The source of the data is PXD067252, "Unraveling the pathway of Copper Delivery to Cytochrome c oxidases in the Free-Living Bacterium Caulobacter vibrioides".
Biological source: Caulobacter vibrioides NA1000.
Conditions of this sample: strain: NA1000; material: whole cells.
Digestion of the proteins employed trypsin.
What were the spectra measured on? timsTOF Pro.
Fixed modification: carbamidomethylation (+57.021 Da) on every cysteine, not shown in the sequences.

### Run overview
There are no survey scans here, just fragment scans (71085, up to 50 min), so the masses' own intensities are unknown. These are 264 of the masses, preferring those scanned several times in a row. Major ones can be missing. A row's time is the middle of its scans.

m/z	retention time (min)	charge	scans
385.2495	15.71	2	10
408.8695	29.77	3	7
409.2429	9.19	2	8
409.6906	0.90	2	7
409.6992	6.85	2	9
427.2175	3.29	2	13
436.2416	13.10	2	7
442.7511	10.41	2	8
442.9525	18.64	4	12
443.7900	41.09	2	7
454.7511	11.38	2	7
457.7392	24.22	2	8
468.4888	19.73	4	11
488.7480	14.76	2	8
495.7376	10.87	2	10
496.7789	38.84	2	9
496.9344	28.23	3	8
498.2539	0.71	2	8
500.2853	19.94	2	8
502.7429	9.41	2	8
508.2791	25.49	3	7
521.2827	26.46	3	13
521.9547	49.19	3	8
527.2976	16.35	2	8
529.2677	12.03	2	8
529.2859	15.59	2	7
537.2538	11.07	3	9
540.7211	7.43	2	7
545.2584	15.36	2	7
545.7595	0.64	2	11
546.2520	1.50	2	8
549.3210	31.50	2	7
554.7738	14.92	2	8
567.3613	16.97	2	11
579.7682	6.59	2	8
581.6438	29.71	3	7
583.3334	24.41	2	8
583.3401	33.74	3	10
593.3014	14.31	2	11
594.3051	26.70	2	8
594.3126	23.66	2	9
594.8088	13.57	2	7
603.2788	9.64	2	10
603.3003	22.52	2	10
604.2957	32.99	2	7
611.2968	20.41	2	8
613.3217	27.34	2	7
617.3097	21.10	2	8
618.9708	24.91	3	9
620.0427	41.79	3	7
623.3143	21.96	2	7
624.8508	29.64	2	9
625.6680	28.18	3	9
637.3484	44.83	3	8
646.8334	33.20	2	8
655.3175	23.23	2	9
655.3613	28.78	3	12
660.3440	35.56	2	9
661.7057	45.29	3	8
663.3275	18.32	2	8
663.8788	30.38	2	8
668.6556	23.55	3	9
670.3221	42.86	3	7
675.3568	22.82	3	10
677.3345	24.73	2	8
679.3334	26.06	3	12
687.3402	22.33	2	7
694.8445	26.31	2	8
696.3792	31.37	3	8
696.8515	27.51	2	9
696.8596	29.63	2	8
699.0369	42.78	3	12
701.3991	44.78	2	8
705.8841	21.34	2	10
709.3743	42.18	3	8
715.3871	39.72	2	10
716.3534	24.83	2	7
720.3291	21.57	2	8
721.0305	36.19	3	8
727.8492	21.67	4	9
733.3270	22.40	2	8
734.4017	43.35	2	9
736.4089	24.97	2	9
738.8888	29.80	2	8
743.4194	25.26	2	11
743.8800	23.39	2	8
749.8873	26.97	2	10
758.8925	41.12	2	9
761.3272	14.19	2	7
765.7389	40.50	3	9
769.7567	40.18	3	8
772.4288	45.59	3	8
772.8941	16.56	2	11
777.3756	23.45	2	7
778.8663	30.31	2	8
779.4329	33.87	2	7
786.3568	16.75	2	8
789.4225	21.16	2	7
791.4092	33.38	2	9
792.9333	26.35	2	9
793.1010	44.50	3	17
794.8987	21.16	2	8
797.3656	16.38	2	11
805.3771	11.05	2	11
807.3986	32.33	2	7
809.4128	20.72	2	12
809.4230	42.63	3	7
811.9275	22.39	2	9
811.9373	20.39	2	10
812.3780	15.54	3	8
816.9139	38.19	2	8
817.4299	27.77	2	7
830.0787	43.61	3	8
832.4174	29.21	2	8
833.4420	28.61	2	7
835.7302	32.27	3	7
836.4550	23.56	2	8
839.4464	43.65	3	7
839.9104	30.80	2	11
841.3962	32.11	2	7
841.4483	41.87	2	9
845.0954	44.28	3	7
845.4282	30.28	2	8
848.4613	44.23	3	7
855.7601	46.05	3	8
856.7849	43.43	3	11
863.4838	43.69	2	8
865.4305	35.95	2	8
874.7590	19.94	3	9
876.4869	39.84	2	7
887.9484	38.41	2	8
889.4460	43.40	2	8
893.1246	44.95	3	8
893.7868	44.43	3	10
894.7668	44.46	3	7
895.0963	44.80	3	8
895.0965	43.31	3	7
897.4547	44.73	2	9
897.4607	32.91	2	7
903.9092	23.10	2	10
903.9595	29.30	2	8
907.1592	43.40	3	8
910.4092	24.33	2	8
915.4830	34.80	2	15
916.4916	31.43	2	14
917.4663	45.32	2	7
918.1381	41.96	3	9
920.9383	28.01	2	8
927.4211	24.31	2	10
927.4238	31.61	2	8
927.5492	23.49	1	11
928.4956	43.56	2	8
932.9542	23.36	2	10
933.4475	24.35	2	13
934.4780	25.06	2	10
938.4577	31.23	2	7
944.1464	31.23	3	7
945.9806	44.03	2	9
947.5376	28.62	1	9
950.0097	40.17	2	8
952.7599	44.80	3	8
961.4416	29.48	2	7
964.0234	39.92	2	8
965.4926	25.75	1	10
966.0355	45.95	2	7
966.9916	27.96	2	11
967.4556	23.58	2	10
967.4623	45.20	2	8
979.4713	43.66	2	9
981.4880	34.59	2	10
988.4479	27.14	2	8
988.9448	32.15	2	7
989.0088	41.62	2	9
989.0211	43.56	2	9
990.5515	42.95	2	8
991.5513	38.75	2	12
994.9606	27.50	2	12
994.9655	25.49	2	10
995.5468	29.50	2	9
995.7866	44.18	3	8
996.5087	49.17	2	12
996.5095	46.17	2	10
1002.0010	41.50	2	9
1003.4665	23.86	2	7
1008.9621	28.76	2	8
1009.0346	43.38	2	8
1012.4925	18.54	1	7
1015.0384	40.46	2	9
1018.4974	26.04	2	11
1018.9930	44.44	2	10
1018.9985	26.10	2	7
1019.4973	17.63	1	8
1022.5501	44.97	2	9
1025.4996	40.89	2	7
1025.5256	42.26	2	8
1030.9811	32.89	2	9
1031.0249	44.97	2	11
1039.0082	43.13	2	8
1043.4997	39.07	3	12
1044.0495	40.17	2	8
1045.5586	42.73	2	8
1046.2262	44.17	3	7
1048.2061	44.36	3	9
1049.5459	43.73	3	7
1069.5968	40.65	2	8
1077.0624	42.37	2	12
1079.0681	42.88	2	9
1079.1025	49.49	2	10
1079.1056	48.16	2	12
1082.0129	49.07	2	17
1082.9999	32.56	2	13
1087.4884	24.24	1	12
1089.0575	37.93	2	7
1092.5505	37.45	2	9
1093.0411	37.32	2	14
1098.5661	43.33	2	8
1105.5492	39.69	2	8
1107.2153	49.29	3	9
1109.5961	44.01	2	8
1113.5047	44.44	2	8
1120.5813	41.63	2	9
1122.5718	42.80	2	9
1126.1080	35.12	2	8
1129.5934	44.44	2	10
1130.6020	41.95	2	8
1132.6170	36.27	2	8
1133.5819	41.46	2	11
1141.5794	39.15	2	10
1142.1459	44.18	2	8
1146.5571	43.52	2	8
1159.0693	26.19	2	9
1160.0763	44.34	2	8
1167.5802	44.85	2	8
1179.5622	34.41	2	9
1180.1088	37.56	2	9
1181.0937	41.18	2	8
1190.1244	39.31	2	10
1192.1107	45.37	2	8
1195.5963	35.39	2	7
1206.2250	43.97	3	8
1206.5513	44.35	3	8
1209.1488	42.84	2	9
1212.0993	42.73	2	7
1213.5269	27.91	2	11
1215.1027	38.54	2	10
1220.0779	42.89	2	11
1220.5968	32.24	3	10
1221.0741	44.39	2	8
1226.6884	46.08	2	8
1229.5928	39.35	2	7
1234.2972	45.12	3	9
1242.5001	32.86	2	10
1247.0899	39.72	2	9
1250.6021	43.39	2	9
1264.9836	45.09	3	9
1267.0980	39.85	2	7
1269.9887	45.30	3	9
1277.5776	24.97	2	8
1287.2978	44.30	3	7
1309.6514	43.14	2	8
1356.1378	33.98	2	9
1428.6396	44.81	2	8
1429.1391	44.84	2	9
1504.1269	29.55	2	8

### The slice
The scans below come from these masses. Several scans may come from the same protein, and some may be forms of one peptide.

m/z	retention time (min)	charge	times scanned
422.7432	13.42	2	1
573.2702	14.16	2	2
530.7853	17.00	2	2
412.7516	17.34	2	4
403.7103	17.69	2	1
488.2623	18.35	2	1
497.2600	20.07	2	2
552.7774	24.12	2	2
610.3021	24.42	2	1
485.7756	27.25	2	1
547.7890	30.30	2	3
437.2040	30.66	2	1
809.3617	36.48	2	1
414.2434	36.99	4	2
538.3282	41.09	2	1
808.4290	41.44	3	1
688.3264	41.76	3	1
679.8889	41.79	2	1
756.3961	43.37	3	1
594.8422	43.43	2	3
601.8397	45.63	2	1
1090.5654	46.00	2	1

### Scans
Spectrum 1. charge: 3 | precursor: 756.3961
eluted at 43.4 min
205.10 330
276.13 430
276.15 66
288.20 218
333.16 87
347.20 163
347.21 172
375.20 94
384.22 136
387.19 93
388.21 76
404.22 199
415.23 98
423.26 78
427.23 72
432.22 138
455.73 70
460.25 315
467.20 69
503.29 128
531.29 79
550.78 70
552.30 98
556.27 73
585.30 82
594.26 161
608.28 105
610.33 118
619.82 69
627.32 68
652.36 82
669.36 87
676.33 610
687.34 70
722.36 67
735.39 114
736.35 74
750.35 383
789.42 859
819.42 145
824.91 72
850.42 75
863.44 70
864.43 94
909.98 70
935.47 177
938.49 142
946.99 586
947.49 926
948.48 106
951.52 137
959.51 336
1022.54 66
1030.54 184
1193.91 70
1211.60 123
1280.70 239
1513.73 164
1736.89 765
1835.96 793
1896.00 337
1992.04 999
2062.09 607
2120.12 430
Best candidate: FGAVGVVDNAGHLAGLITDGDLR
Match confidence: confident
From: Arabinose-5-phosphate isomerase (CCNA_02346, A0A0H3CA79)
Peaks accounted for: 205.10 -> b2, 276.13 -> b3, 288.20 -> y2, 375.20 -> b4, 404.22 -> a5, 432.22 -> b5, 460.25 -> y4, 503.29 -> a6, 531.29 -> b6, 669.36 -> y13(2+), 676.33 -> y6, 789.42 -> y7, 819.42 -> y16(2+), 909.98 -> y18-17(2+), 938.49 -> y19-17(2+), 946.99 -> y19(2+), 947.49 -> y19(2+) 13C, 959.51 -> y9, 1030.54 -> y10, 1280.70 -> y12, 1736.89 -> y17, 1835.96 -> y18, 1992.04 -> y20, 2120.12 -> y22

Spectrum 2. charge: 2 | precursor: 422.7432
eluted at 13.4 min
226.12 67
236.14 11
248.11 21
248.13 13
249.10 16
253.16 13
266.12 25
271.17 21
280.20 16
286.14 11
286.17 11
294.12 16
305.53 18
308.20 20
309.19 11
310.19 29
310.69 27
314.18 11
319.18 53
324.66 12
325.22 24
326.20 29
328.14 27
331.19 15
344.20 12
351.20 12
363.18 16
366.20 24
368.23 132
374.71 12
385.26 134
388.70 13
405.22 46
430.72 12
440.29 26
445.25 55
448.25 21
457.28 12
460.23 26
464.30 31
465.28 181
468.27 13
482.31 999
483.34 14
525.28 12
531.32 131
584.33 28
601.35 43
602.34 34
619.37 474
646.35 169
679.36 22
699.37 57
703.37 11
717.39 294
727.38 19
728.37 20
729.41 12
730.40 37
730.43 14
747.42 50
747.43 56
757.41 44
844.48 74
Best candidate: PQHPPLR
Match confidence: confident
From: Prolyl 4-hydroxylase, alpha subunit (CCNA_02912, A0A0H3CBT9)
Peaks accounted for: 226.12 -> b2, 266.12 -> int(QH), 271.17 -> y2-17, 310.19 -> y5(2+), 363.18 -> b3, 368.23 -> y3-17, 385.26 -> y3, 445.25 -> int(HPPL), 460.23 -> b4, 464.30 -> y4-18, 465.28 -> y4-17, 482.31 -> y4, 602.34 -> y5-17, 619.37 -> y5, 730.40 -> y6-17, 747.42 -> y6, 844.48 -> prec

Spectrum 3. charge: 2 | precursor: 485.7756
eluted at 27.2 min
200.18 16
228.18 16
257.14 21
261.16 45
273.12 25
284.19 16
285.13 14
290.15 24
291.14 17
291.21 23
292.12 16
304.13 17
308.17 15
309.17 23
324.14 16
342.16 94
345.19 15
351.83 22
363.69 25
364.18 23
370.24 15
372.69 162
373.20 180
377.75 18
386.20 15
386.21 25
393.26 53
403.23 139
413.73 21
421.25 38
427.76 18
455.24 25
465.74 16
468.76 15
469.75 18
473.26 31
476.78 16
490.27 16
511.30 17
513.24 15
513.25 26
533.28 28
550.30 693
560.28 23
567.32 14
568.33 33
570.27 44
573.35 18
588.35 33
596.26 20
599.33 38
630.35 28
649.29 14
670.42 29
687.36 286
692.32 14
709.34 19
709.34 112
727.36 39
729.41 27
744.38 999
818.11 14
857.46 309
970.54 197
Best candidate: LIGHFIDR
Match confidence: confident
From: Phospholipase D (CCNA_00556, A0A0H3C739)
Peaks accounted for: 257.14 -> int(HF-28), 261.16 -> int(FI), 273.12 -> y2-17, 285.13 -> int(HF), 290.15 -> y2, 308.17 -> int(IGH), 342.16 -> int(GHF), 363.69 -> y6-18(2+), 364.18 -> y6-17(2+), 372.69 -> y6(2+), 386.20 -> y3-17, 403.23 -> y3, 455.24 -> int(IGHF), 533.28 -> y4-17, 550.30 -> y4, 568.33 -> b5, 687.36 -> y5, 727.36 -> y6-17, 744.38 -> y6, 857.46 -> y7, 970.54 -> prec

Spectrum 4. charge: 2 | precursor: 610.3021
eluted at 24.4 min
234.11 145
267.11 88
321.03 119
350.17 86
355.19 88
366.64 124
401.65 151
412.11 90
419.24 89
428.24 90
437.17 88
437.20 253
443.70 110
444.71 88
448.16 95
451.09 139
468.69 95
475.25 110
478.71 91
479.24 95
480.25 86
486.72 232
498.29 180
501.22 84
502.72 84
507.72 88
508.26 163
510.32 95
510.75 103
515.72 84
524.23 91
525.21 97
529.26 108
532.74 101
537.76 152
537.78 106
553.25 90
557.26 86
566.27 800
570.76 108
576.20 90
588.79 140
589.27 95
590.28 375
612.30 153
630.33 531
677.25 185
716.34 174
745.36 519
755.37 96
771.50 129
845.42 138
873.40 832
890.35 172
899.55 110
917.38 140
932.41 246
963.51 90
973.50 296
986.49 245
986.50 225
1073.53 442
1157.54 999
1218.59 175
Best candidate: KAVEAMDQLSQ
Match confidence: confident
From: Uncharacterized protein (CCNA_02345, A0A0H3C9K9)
Peaks accounted for: 234.11 -> y2, 428.24 -> b4, 437.20 -> b8(2+), 475.25 -> y4, 590.28 -> y5, 630.33 -> b6, 745.36 -> b7, 845.42 -> a8, 873.40 -> b8, 986.50 -> b9, 1073.53 -> b10

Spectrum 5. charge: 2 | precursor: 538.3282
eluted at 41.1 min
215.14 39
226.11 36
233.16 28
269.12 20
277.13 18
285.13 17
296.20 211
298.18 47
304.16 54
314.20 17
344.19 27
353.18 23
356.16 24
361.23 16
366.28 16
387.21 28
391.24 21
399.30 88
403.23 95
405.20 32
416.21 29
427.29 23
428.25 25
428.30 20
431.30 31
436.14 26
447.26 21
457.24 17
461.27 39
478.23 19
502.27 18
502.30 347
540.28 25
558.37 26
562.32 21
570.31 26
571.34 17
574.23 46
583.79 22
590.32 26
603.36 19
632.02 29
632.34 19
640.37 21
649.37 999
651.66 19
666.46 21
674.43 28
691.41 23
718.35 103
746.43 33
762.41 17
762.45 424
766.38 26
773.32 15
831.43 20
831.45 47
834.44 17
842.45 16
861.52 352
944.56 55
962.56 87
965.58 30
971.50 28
Best candidate: ITVLFVVER
Match confidence: confident
From: Arabinose-5-phosphate isomerase (CCNA_02346, A0A0H3CA79)
Peaks accounted for: 215.14 -> b2, 296.20 -> b3-18, 304.16 -> y2, 314.20 -> b3, 403.23 -> y3, 427.29 -> b4, 461.27 -> int(TVLF), 502.30 -> y4, 632.34 -> y5-17, 649.37 -> y5, 762.45 -> y6, 861.52 -> y7, 944.56 -> y8-18, 962.56 -> y8

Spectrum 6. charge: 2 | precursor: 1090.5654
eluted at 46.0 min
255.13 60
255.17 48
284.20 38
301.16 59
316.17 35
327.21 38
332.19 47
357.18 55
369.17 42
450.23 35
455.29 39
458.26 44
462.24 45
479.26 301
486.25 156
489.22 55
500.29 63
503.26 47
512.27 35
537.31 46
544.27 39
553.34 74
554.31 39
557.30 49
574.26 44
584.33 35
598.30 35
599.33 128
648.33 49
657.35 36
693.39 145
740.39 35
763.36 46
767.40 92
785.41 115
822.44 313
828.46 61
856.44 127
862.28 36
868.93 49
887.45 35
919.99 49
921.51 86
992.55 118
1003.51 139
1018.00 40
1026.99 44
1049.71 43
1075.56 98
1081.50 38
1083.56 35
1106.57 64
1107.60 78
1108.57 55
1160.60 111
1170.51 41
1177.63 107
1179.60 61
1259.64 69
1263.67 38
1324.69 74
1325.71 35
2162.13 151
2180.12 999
Best candidate: VLADSLGEAFANAVETIFNAK
Match confidence: confident
From: Arabinose-5-phosphate isomerase (CCNA_02346, A0A0H3CA79)
Peaks accounted for: 284.20 -> b3, 332.19 -> y3, 458.26 -> a5, 462.24 -> y4-17, 479.26 -> y4, 486.25 -> b5, 599.33 -> b6, 693.39 -> y6, 767.40 -> b8-18, 785.41 -> b8, 822.44 -> y7, 856.44 -> b9, 921.51 -> y8, 992.55 -> y9, 1003.51 -> b10, 1106.57 -> y10, 1160.60 -> y11-17, 1177.63 -> y11, 1259.64 -> b13, 1324.69 -> y12, 2180.12 -> prec

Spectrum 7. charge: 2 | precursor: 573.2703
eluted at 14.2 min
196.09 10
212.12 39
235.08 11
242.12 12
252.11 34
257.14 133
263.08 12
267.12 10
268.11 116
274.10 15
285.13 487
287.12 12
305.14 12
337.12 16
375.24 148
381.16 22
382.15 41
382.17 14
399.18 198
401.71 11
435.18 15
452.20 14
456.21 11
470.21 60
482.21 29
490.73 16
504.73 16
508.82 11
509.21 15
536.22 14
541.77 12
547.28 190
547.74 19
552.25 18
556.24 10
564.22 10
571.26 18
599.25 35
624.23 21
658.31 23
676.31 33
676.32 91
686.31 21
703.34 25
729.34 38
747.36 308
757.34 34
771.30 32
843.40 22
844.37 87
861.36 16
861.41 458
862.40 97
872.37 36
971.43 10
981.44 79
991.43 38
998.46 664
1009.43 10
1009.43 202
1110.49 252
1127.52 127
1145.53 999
Best candidate: FHNAEGDVTR
Match confidence: confident
From: Prolyl 4-hydroxylase, alpha subunit (CCNA_02912, A0A0H3CBT9)
Peaks accounted for: 252.11 -> int(HN), 257.14 -> a2, 267.12 -> b2-18, 285.13 -> b2, 375.24 -> y3, 381.16 -> b3-18, 382.15 -> b3-17, 399.18 -> b3, 452.20 -> b4-18, 470.21 -> b4, 490.73 -> y9-18(2+), 547.28 -> y5, 571.26 -> a5, 599.25 -> b5, 658.31 -> y6-18, 676.32 -> y6, 729.34 -> y7-18, 747.36 -> y7, 771.30 -> b7, 843.40 -> y8-18, 844.37 -> y8-17, 861.41 -> y8, 971.43 -> b9, 981.44 -> y9-17, 998.46 -> y9, 1145.53 -> prec

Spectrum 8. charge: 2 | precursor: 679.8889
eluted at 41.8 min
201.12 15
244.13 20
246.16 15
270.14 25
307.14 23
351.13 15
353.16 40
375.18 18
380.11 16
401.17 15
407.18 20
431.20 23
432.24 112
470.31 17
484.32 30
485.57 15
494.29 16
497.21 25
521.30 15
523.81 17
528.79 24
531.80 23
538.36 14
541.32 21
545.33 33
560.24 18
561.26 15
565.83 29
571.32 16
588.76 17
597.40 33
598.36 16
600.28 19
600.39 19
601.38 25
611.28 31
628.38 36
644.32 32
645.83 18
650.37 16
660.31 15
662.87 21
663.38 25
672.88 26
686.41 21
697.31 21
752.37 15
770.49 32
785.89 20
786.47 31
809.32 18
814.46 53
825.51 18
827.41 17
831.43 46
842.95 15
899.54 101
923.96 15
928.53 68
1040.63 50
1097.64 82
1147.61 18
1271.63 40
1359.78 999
Best candidate: RLSLTGWLLGDK
Match confidence: probable
From: Prolyl 4-hydroxylase, alpha subunit (CCNA_02912, A0A0H3CBT9)
Peaks accounted for: 244.13 -> y2-18, 432.24 -> y4, 470.31 -> b4, 545.33 -> y5, 628.38 -> b6, 814.46 -> b7, 1040.63 -> b9, 1097.64 -> b10

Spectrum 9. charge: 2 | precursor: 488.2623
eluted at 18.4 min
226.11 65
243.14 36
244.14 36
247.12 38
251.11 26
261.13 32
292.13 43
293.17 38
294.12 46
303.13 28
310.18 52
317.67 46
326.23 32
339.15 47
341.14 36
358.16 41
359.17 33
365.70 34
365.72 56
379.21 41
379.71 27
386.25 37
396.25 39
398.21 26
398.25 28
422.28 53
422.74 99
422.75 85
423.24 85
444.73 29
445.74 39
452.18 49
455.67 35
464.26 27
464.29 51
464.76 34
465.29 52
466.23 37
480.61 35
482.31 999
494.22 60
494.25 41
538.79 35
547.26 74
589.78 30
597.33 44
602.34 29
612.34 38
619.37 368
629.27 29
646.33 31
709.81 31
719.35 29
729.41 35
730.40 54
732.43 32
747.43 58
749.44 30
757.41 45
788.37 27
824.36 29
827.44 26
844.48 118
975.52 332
Compared with scan 2, this peptide measures about 131.04 Da heavier. Recurring here: that scan's y4, y5 and y6. Moved by the same mass: scan 2's b3 to 494.22 (b4 here).
Best candidate: MPQHPPLR
Match confidence: confident
From: Prolyl 4-hydroxylase, alpha subunit (CCNA_02912, A0A0H3CBT9)
Peaks accounted for: 339.15 -> b3-18, 365.70 -> y6-17(2+), 422.75 -> y7(2+), 465.29 -> y4-17, 482.31 -> y4, 494.22 -> b4, 602.34 -> y5-17, 619.37 -> y5, 730.40 -> y6-17, 747.43 -> y6, 844.48 -> y7, 975.52 -> prec

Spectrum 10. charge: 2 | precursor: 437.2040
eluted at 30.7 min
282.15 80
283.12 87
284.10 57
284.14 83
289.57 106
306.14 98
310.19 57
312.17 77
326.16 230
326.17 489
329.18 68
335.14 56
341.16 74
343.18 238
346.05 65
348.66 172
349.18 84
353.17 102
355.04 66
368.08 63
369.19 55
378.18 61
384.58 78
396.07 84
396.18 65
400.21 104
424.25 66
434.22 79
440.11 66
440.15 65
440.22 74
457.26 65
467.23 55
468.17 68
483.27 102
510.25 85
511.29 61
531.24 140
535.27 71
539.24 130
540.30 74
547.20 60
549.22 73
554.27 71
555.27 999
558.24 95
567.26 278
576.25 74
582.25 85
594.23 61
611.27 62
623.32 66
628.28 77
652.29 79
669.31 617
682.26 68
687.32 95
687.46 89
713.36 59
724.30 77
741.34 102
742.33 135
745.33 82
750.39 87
Best candidate: WRPDWGG
Match confidence: probable
From: Prolyl 4-hydroxylase, alpha subunit (CCNA_02912, A0A0H3CBT9)
Peaks accounted for: 326.16 -> b2-17, 343.18 -> b2, 369.19 -> int(RPD), 555.27 -> b4, 669.31 -> y6-18, 687.32 -> y6, 713.36 -> a5, 741.34 -> b5

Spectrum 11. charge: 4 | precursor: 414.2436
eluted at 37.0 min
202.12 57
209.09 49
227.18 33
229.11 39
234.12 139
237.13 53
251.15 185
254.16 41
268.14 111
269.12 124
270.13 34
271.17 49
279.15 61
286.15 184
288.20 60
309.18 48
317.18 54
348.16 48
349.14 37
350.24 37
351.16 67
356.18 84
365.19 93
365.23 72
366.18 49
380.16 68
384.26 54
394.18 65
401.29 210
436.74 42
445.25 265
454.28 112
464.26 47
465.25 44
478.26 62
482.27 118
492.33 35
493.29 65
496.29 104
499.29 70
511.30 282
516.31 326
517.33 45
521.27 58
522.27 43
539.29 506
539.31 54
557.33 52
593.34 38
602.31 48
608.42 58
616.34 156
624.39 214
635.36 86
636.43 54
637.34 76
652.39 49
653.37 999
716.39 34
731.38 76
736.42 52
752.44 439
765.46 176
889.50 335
Best candidate: ERPVGILHVHDLLR
Match confidence: confident
From: Arabinose-5-phosphate isomerase (CCNA_02346, A0A0H3CA79)
Peaks accounted for: 237.13 -> int(HV), 251.15 -> int(LH), 254.16 -> int(RP), 268.14 -> b2-18, 269.12 -> b2-17, 271.17 -> y2-17, 286.15 -> b2, 288.20 -> y2, 365.19 -> b3-18, 366.18 -> b3-17, 384.26 -> y3-17, 401.29 -> y3, 436.74 -> y7-17(2+), 445.25 -> y7(2+), 454.28 -> a4, 464.26 -> b4-18, 465.25 -> b4-17, 482.27 -> b4, 493.29 -> y8-17(2+), 499.29 -> y4-17, 511.30 -> a5, 516.31 -> y4, 521.27 -> b5-18, 522.27 -> b5-17, 539.29 -> b5, 624.39 -> a6, 635.36 -> y5-18, 652.39 -> b6, 653.37 -> y5, 752.44 -> y6, 765.46 -> b7, 889.50 -> y7

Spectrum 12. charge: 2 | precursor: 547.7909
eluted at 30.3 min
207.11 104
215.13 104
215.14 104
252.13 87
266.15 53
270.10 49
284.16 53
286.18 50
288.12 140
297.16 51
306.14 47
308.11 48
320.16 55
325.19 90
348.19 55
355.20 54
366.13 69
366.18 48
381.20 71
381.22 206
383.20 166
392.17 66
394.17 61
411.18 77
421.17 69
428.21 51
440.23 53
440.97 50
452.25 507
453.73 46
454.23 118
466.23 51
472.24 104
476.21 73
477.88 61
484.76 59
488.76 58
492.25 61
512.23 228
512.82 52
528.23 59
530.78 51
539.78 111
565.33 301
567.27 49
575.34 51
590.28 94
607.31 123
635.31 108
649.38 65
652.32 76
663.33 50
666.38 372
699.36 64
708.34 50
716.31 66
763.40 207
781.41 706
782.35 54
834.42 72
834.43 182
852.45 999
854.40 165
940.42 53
Best candidate: ELADTLAYAK
Match confidence: confident
From: Arabinose-5-phosphate isomerase (CCNA_02346, A0A0H3CA79)
Peaks accounted for: 215.14 -> a2, 286.18 -> a3, 288.12 -> int(ADT), 306.14 -> int(AYA), 348.19 -> int(LAY), 381.22 -> y3, 411.18 -> b4-18, 452.25 -> y4, 512.23 -> b5-18, 565.33 -> y5, 666.38 -> y6, 763.40 -> y7-18, 781.41 -> y7, 834.43 -> y8-18, 852.45 -> y8

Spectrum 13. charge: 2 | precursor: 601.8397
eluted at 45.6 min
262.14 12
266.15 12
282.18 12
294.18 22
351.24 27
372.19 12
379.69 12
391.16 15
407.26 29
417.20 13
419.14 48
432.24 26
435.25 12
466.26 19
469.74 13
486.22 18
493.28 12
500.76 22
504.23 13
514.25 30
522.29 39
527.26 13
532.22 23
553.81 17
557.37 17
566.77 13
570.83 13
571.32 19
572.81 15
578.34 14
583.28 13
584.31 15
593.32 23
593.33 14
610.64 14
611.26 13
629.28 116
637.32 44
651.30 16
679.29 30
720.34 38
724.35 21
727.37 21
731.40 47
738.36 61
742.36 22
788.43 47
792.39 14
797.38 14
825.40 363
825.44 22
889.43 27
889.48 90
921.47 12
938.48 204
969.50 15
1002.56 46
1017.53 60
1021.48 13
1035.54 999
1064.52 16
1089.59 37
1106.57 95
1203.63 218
Best candidate: LSLTGWLLGDK
Match confidence: probable
From: Prolyl 4-hydroxylase, alpha subunit (CCNA_02912, A0A0H3CBT9)
Peaks accounted for: 262.14 -> y2, 432.24 -> y4, 593.33 -> prec-17(2+), 731.40 -> y6, 788.43 -> y7, 889.48 -> y8, 1002.56 -> y9, 1089.59 -> y10

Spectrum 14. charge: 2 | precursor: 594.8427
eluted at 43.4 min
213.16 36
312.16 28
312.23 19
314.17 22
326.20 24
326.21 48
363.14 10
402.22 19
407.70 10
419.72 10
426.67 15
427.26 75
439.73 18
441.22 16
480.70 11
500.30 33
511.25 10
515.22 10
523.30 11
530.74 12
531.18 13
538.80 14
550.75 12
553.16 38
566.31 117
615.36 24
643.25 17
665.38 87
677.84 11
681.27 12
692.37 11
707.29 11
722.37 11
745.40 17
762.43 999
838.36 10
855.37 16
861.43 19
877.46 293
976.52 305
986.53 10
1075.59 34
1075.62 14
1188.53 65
Best candidate: LVVDPVFRPF
Match confidence: confident
From: TetR family transcriptional regulator (B7Z12_17940, A0A258CVY5)
Peaks accounted for: 213.16 -> b2, 312.16 -> int(VDP), 312.23 -> b3, 314.17 -> int(VVD), 402.22 -> y3-17, 427.26 -> b4, 500.30 -> int(PVFR), 566.31 -> y4, 665.38 -> y5, 745.40 -> y6-17, 762.43 -> y6, 877.46 -> y7, 976.52 -> y8, 1075.59 -> y9

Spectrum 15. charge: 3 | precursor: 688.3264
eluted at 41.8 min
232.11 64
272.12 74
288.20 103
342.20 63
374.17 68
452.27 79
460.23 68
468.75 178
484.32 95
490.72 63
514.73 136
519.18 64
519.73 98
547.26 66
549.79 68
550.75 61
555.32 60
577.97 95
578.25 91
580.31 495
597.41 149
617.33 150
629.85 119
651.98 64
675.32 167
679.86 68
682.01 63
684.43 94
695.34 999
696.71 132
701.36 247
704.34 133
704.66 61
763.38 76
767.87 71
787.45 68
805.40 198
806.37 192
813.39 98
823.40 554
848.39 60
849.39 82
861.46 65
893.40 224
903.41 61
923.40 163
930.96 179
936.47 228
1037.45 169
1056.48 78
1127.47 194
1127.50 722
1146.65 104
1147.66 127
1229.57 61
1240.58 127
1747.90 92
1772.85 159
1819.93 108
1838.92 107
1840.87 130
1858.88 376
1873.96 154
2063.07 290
Best candidate: GFSFVHMSYALQDEYLR
Match confidence: confident
From: Prolyl 4-hydroxylase, alpha subunit (CCNA_02912, A0A0H3CBT9)
Peaks accounted for: 288.20 -> y2, 460.23 -> y7-17(2+), 468.75 -> y7(2+), 519.73 -> b9-18(2+), 580.31 -> y4, 675.32 -> b6, 695.34 -> y5, 805.40 -> y6-18, 806.37 -> b7, 823.40 -> y6, 893.40 -> b8, 936.47 -> y7, 1056.48 -> b9, 1127.50 -> b10, 1240.58 -> b11, 1840.87 -> y15-18, 1858.88 -> y15
Probably co-isolated: EVYGELSIPVLR (2+), giving 484.32 -> y4, 578.25 -> b5, 597.41 -> y5, 1146.65 -> y10

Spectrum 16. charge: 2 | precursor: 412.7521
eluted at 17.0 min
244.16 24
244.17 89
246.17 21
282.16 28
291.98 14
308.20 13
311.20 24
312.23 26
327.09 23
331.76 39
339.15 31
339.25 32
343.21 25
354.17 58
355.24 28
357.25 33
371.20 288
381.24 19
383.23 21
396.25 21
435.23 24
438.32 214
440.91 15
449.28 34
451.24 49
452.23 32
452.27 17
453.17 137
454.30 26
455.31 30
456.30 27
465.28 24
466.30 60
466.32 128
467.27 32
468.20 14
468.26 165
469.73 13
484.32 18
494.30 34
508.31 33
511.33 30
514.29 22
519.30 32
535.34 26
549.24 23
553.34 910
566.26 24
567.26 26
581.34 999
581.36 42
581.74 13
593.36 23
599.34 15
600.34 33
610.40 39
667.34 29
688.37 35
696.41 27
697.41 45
Best candidate: DVRPLPK
Match confidence: confident
From: Lipoprotein (CCNA_03961, A0A0H3IZE7)
Peaks accounted for: 244.17 -> y2, 308.20 -> int(PLP), 343.21 -> a3, 354.17 -> b3-17, 355.24 -> y6(2+), 357.25 -> y3, 371.20 -> b3, 451.24 -> b4-17, 454.30 -> y4, 466.32 -> int(VRPL), 468.26 -> b4, 553.34 -> a5, 581.34 -> b5, 610.40 -> y5

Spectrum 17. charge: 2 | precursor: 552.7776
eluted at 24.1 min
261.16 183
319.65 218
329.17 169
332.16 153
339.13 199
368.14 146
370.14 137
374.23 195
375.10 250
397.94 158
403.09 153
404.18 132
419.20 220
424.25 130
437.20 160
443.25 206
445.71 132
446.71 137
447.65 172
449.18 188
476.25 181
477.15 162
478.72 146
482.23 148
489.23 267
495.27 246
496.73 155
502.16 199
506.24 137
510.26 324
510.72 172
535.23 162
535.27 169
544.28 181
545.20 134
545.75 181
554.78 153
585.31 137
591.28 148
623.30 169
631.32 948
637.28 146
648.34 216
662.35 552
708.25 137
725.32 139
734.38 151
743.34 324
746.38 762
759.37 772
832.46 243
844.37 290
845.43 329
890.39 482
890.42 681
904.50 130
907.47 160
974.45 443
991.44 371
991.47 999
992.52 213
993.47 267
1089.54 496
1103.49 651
Best candidate: ITMQNLNDR
Match confidence: possible
Other candidates: LTMQNLNDR - unlikely
The I/L forms fit the peaks equally well.
Peaks accounted for (first sequence): 404.18 -> y3, 437.20 -> y7-17(2+), 445.71 -> y7(2+), 631.32 -> y5, 759.37 -> y6, 890.42 -> y7, 974.45 -> y8-17, 991.47 -> y8

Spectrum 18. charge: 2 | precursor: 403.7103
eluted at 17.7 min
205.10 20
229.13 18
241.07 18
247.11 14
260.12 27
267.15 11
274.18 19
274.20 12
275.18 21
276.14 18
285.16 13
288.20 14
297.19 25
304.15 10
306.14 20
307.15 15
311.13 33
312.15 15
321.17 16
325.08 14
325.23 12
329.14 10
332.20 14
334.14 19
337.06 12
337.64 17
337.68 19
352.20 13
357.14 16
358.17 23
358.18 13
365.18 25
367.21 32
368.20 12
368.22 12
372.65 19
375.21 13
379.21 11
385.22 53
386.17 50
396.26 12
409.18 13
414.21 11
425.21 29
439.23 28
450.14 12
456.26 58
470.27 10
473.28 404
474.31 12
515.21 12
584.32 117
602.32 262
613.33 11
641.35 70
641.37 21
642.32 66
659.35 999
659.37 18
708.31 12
Best candidate: FGEAQVR
Match confidence: probable
From: Prolyl 4-hydroxylase, alpha subunit (CCNA_02912, A0A0H3CBT9)
Peaks accounted for: 205.10 -> b2, 274.18 -> y2, 306.14 -> a3, 321.17 -> y6-18(2+), 334.14 -> b3, 385.22 -> y3-17, 456.26 -> y4-17, 473.28 -> y4, 584.32 -> y5-18, 602.32 -> y5, 641.35 -> y6-18, 642.32 -> y6-17, 659.35 -> y6

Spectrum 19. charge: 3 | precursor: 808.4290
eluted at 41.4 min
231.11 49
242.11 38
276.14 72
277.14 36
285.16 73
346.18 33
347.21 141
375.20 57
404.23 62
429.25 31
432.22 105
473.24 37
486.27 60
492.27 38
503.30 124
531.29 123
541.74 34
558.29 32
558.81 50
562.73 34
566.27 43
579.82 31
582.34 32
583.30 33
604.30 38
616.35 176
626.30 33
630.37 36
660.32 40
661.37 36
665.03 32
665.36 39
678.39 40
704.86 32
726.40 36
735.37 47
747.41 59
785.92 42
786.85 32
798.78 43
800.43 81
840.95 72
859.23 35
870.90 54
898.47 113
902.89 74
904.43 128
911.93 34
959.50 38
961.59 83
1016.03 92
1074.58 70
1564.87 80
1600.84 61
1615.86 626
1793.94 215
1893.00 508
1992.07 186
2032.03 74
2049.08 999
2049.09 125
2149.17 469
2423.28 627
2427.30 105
Compared with scan 1, the neutral mass is about 156.10 Da heavier. The peaks in common include scan 1's b3, b4, b5 and b6. Shifted by that mass, divided by the ion's charge: scan 1's y4 to 616.35 (y5 here), y13(2+) to 747.41 (y14(2+) here), y17 to 1893.00 (y18 here), y18 to 1992.07 (y19 here).
Best candidate: FGAVGVVDNAGHLAGLITDGDLRR
Match confidence: probable
From: Arabinose-5-phosphate isomerase (CCNA_02346, A0A0H3CA79)
Peaks accounted for: 276.14 -> b3, 285.16 -> int(GAVG), 347.21 -> a4, 375.20 -> b4, 404.23 -> a5, 432.22 -> b5, 531.29 -> b6, 616.35 -> y5, 630.37 -> b7, 747.41 -> y14(2+), 1016.03 -> y20-18(2+), 1074.58 -> y21(2+), 1564.87 -> y15, 1793.94 -> y17, 1893.00 -> y18, 1992.07 -> y19, 2032.03 -> y20-17, 2049.08 -> y20, 2423.28 -> prec

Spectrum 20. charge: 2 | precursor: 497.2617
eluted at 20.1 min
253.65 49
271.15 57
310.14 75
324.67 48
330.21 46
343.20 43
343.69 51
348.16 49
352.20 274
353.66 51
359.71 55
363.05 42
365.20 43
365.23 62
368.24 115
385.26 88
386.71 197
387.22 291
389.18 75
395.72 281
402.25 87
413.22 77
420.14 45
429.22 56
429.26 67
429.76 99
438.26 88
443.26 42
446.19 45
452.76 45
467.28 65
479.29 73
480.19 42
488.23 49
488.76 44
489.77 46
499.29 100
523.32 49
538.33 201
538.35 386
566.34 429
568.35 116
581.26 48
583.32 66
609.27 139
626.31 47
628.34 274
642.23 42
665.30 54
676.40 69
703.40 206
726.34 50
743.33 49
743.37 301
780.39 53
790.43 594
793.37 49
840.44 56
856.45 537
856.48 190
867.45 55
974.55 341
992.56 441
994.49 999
Best candidate: HLDENPLR
Match confidence: confident
From: Phospholipase D (CCNA_00556, A0A0H3C739)
Peaks accounted for: 348.16 -> b3-18, 353.66 -> b6(2+), 385.26 -> y3, 499.29 -> y4, 581.26 -> a5, 609.27 -> b5, 628.34 -> y5, 726.34 -> y6-17, 743.37 -> y6, 856.45 -> y7

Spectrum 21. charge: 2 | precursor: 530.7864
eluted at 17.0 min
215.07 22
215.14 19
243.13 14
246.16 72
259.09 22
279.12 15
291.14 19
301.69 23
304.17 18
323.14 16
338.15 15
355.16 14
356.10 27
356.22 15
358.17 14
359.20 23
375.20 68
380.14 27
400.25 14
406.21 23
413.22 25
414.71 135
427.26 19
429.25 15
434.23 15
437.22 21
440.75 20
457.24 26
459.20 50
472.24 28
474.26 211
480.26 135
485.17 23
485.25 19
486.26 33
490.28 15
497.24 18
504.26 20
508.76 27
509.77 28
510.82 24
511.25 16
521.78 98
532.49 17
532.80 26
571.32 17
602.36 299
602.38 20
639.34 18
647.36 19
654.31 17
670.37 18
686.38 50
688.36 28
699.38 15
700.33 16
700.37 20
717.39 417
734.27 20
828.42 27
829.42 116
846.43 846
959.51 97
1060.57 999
Best candidate: TLEDKVEAR
Match confidence: confident
From: Lipoprotein (CCNA_03961, A0A0H3IZE7)
Peaks accounted for: 215.14 -> b2, 243.13 -> int(LE), 246.16 -> y2, 301.69 -> y5(2+), 358.17 -> y3-17, 359.20 -> y6(2+), 375.20 -> y3, 414.71 -> y7-18(2+), 457.24 -> y4-17, 459.20 -> b4, 474.26 -> y4, 480.26 -> y8(2+), 486.26 -> int(LEDK), 521.78 -> prec-18(2+), 602.36 -> y5, 686.38 -> b6, 699.38 -> y6-18, 717.39 -> y6, 828.42 -> y7-18, 846.43 -> y7, 959.51 -> y8, 1060.57 -> prec

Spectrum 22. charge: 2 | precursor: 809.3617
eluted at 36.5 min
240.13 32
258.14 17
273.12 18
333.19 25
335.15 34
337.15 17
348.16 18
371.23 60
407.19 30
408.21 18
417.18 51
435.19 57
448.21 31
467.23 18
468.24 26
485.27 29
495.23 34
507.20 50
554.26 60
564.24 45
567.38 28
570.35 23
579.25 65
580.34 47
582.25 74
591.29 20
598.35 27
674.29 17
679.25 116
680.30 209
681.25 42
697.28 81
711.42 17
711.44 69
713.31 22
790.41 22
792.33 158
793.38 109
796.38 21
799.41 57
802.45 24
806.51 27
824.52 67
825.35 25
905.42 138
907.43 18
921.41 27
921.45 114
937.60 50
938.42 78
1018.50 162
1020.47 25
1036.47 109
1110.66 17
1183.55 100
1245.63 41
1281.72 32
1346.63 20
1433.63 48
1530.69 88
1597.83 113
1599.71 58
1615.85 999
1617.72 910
Best candidate: SPSYFDQITMDSAR
Match confidence: confident
From: Phospholipase D (CCNA_00556, A0A0H3C739)
Peaks accounted for: 333.19 -> y3, 407.19 -> a4, 417.18 -> b4-18, 435.19 -> b4, 448.21 -> y4, 495.23 -> int(PSYF), 554.26 -> a5, 564.24 -> b5-18, 579.25 -> y5, 582.25 -> b5, 680.30 -> y6, 697.28 -> b6, 793.38 -> y7, 825.35 -> b7, 921.41 -> b8-17, 921.45 -> y8, 938.42 -> b8, 1036.47 -> y9, 1183.55 -> y10, 1433.63 -> y12, 1530.69 -> y13, 1617.72 -> prec
Probably co-isolated: EKLNIIIIGDGDCR (2+), giving 258.14 -> b2, 335.15 -> y2, 371.23 -> b3, 507.20 -> y4, 598.35 -> b5, 679.25 -> y6, 711.44 -> b6, 792.33 -> y7, 824.52 -> b7, 905.42 -> y8, 937.60 -> b8, 1018.50 -> y9, 1245.63 -> y11

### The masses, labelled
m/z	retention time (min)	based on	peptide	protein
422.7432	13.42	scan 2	PQHPPLR	Prolyl 4-hydroxylase, alpha subunit (A0A0H3CBT9)
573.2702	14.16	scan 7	FHNAEGDVTR	Prolyl 4-hydroxylase, alpha subunit (A0A0H3CBT9)
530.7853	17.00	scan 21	TLEDKVEAR	Lipoprotein (A0A0H3IZE7)
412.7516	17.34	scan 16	DVRPLPK	Lipoprotein (A0A0H3IZE7)
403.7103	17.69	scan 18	FGEAQVR	Prolyl 4-hydroxylase, alpha subunit (A0A0H3CBT9)
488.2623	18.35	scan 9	MPQHPPLR	Prolyl 4-hydroxylase, alpha subunit (A0A0H3CBT9)
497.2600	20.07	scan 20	HLDENPLR	Phospholipase D (A0A0H3C739)
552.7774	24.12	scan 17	ITMQNLNDR (uncertain)	-
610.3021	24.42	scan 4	KAVEAMDQLSQ	Uncharacterized protein (A0A0H3C9K9)
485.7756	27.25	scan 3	LIGHFIDR	Phospholipase D (A0A0H3C739)
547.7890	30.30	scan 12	ELADTLAYAK	Arabinose-5-phosphate isomerase (A0A0H3CA79)
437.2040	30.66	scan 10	WRPDWGG	Prolyl 4-hydroxylase, alpha subunit (A0A0H3CBT9)
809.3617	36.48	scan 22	SPSYFDQITMDSAR	Phospholipase D (A0A0H3C739)
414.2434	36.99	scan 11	ERPVGILHVHDLLR	Arabinose-5-phosphate isomerase (A0A0H3CA79)
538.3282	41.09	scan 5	ITVLFVVER	Arabinose-5-phosphate isomerase (A0A0H3CA79)
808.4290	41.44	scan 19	FGAVGVVDNAGHLAGLITDGDLRR	Arabinose-5-phosphate isomerase (A0A0H3CA79)
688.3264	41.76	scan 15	GFSFVHMSYALQDEYLR	Prolyl 4-hydroxylase, alpha subunit (A0A0H3CBT9)
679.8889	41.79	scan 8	RLSLTGWLLGDK	Prolyl 4-hydroxylase, alpha subunit (A0A0H3CBT9)
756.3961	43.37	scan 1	FGAVGVVDNAGHLAGLITDGDLR	Arabinose-5-phosphate isomerase (A0A0H3CA79)
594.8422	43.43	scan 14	LVVDPVFRPF	TetR family transcriptional regulator (A0A258CVY5)
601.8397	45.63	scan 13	LSLTGWLLGDK	Prolyl 4-hydroxylase, alpha subunit (A0A0H3CBT9)
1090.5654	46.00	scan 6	VLADSLGEAFANAVETIFNAK	Arabinose-5-phosphate isomerase (A0A0H3CA79)

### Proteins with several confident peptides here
- Scans 1, 5, 6, 11, 12 and 19: 6 peptides of Arabinose-5-phosphate isomerase (CCNA_02346, A0A0H3CA79). These scans cover residues 23-43, 105-114, 230-253 and 292-314 of its 318 residues.
- Scans 2, 7, 8, 9, 10, 13, 15 and 18: 8 peptides of Prolyl 4-hydroxylase, alpha subunit (CCNA_02912, A0A0H3CBT9). These scans cover residues 1-8, 73-79, 92-108, 179-185, 189-198 and 229-240 of its 243 residues.
- Scans 3, 20 and 22: 3 peptides of Phospholipase D (CCNA_00556, A0A0H3C739). These scans cover residues 169-176, 311-324 and 407-414 of its 505 residues.
- Scans 16 and 21: 2 peptides of Lipoprotein (CCNA_03961, A0A0H3IZE7). These scans cover residues 31-39 and 65-71 of its 74 residues.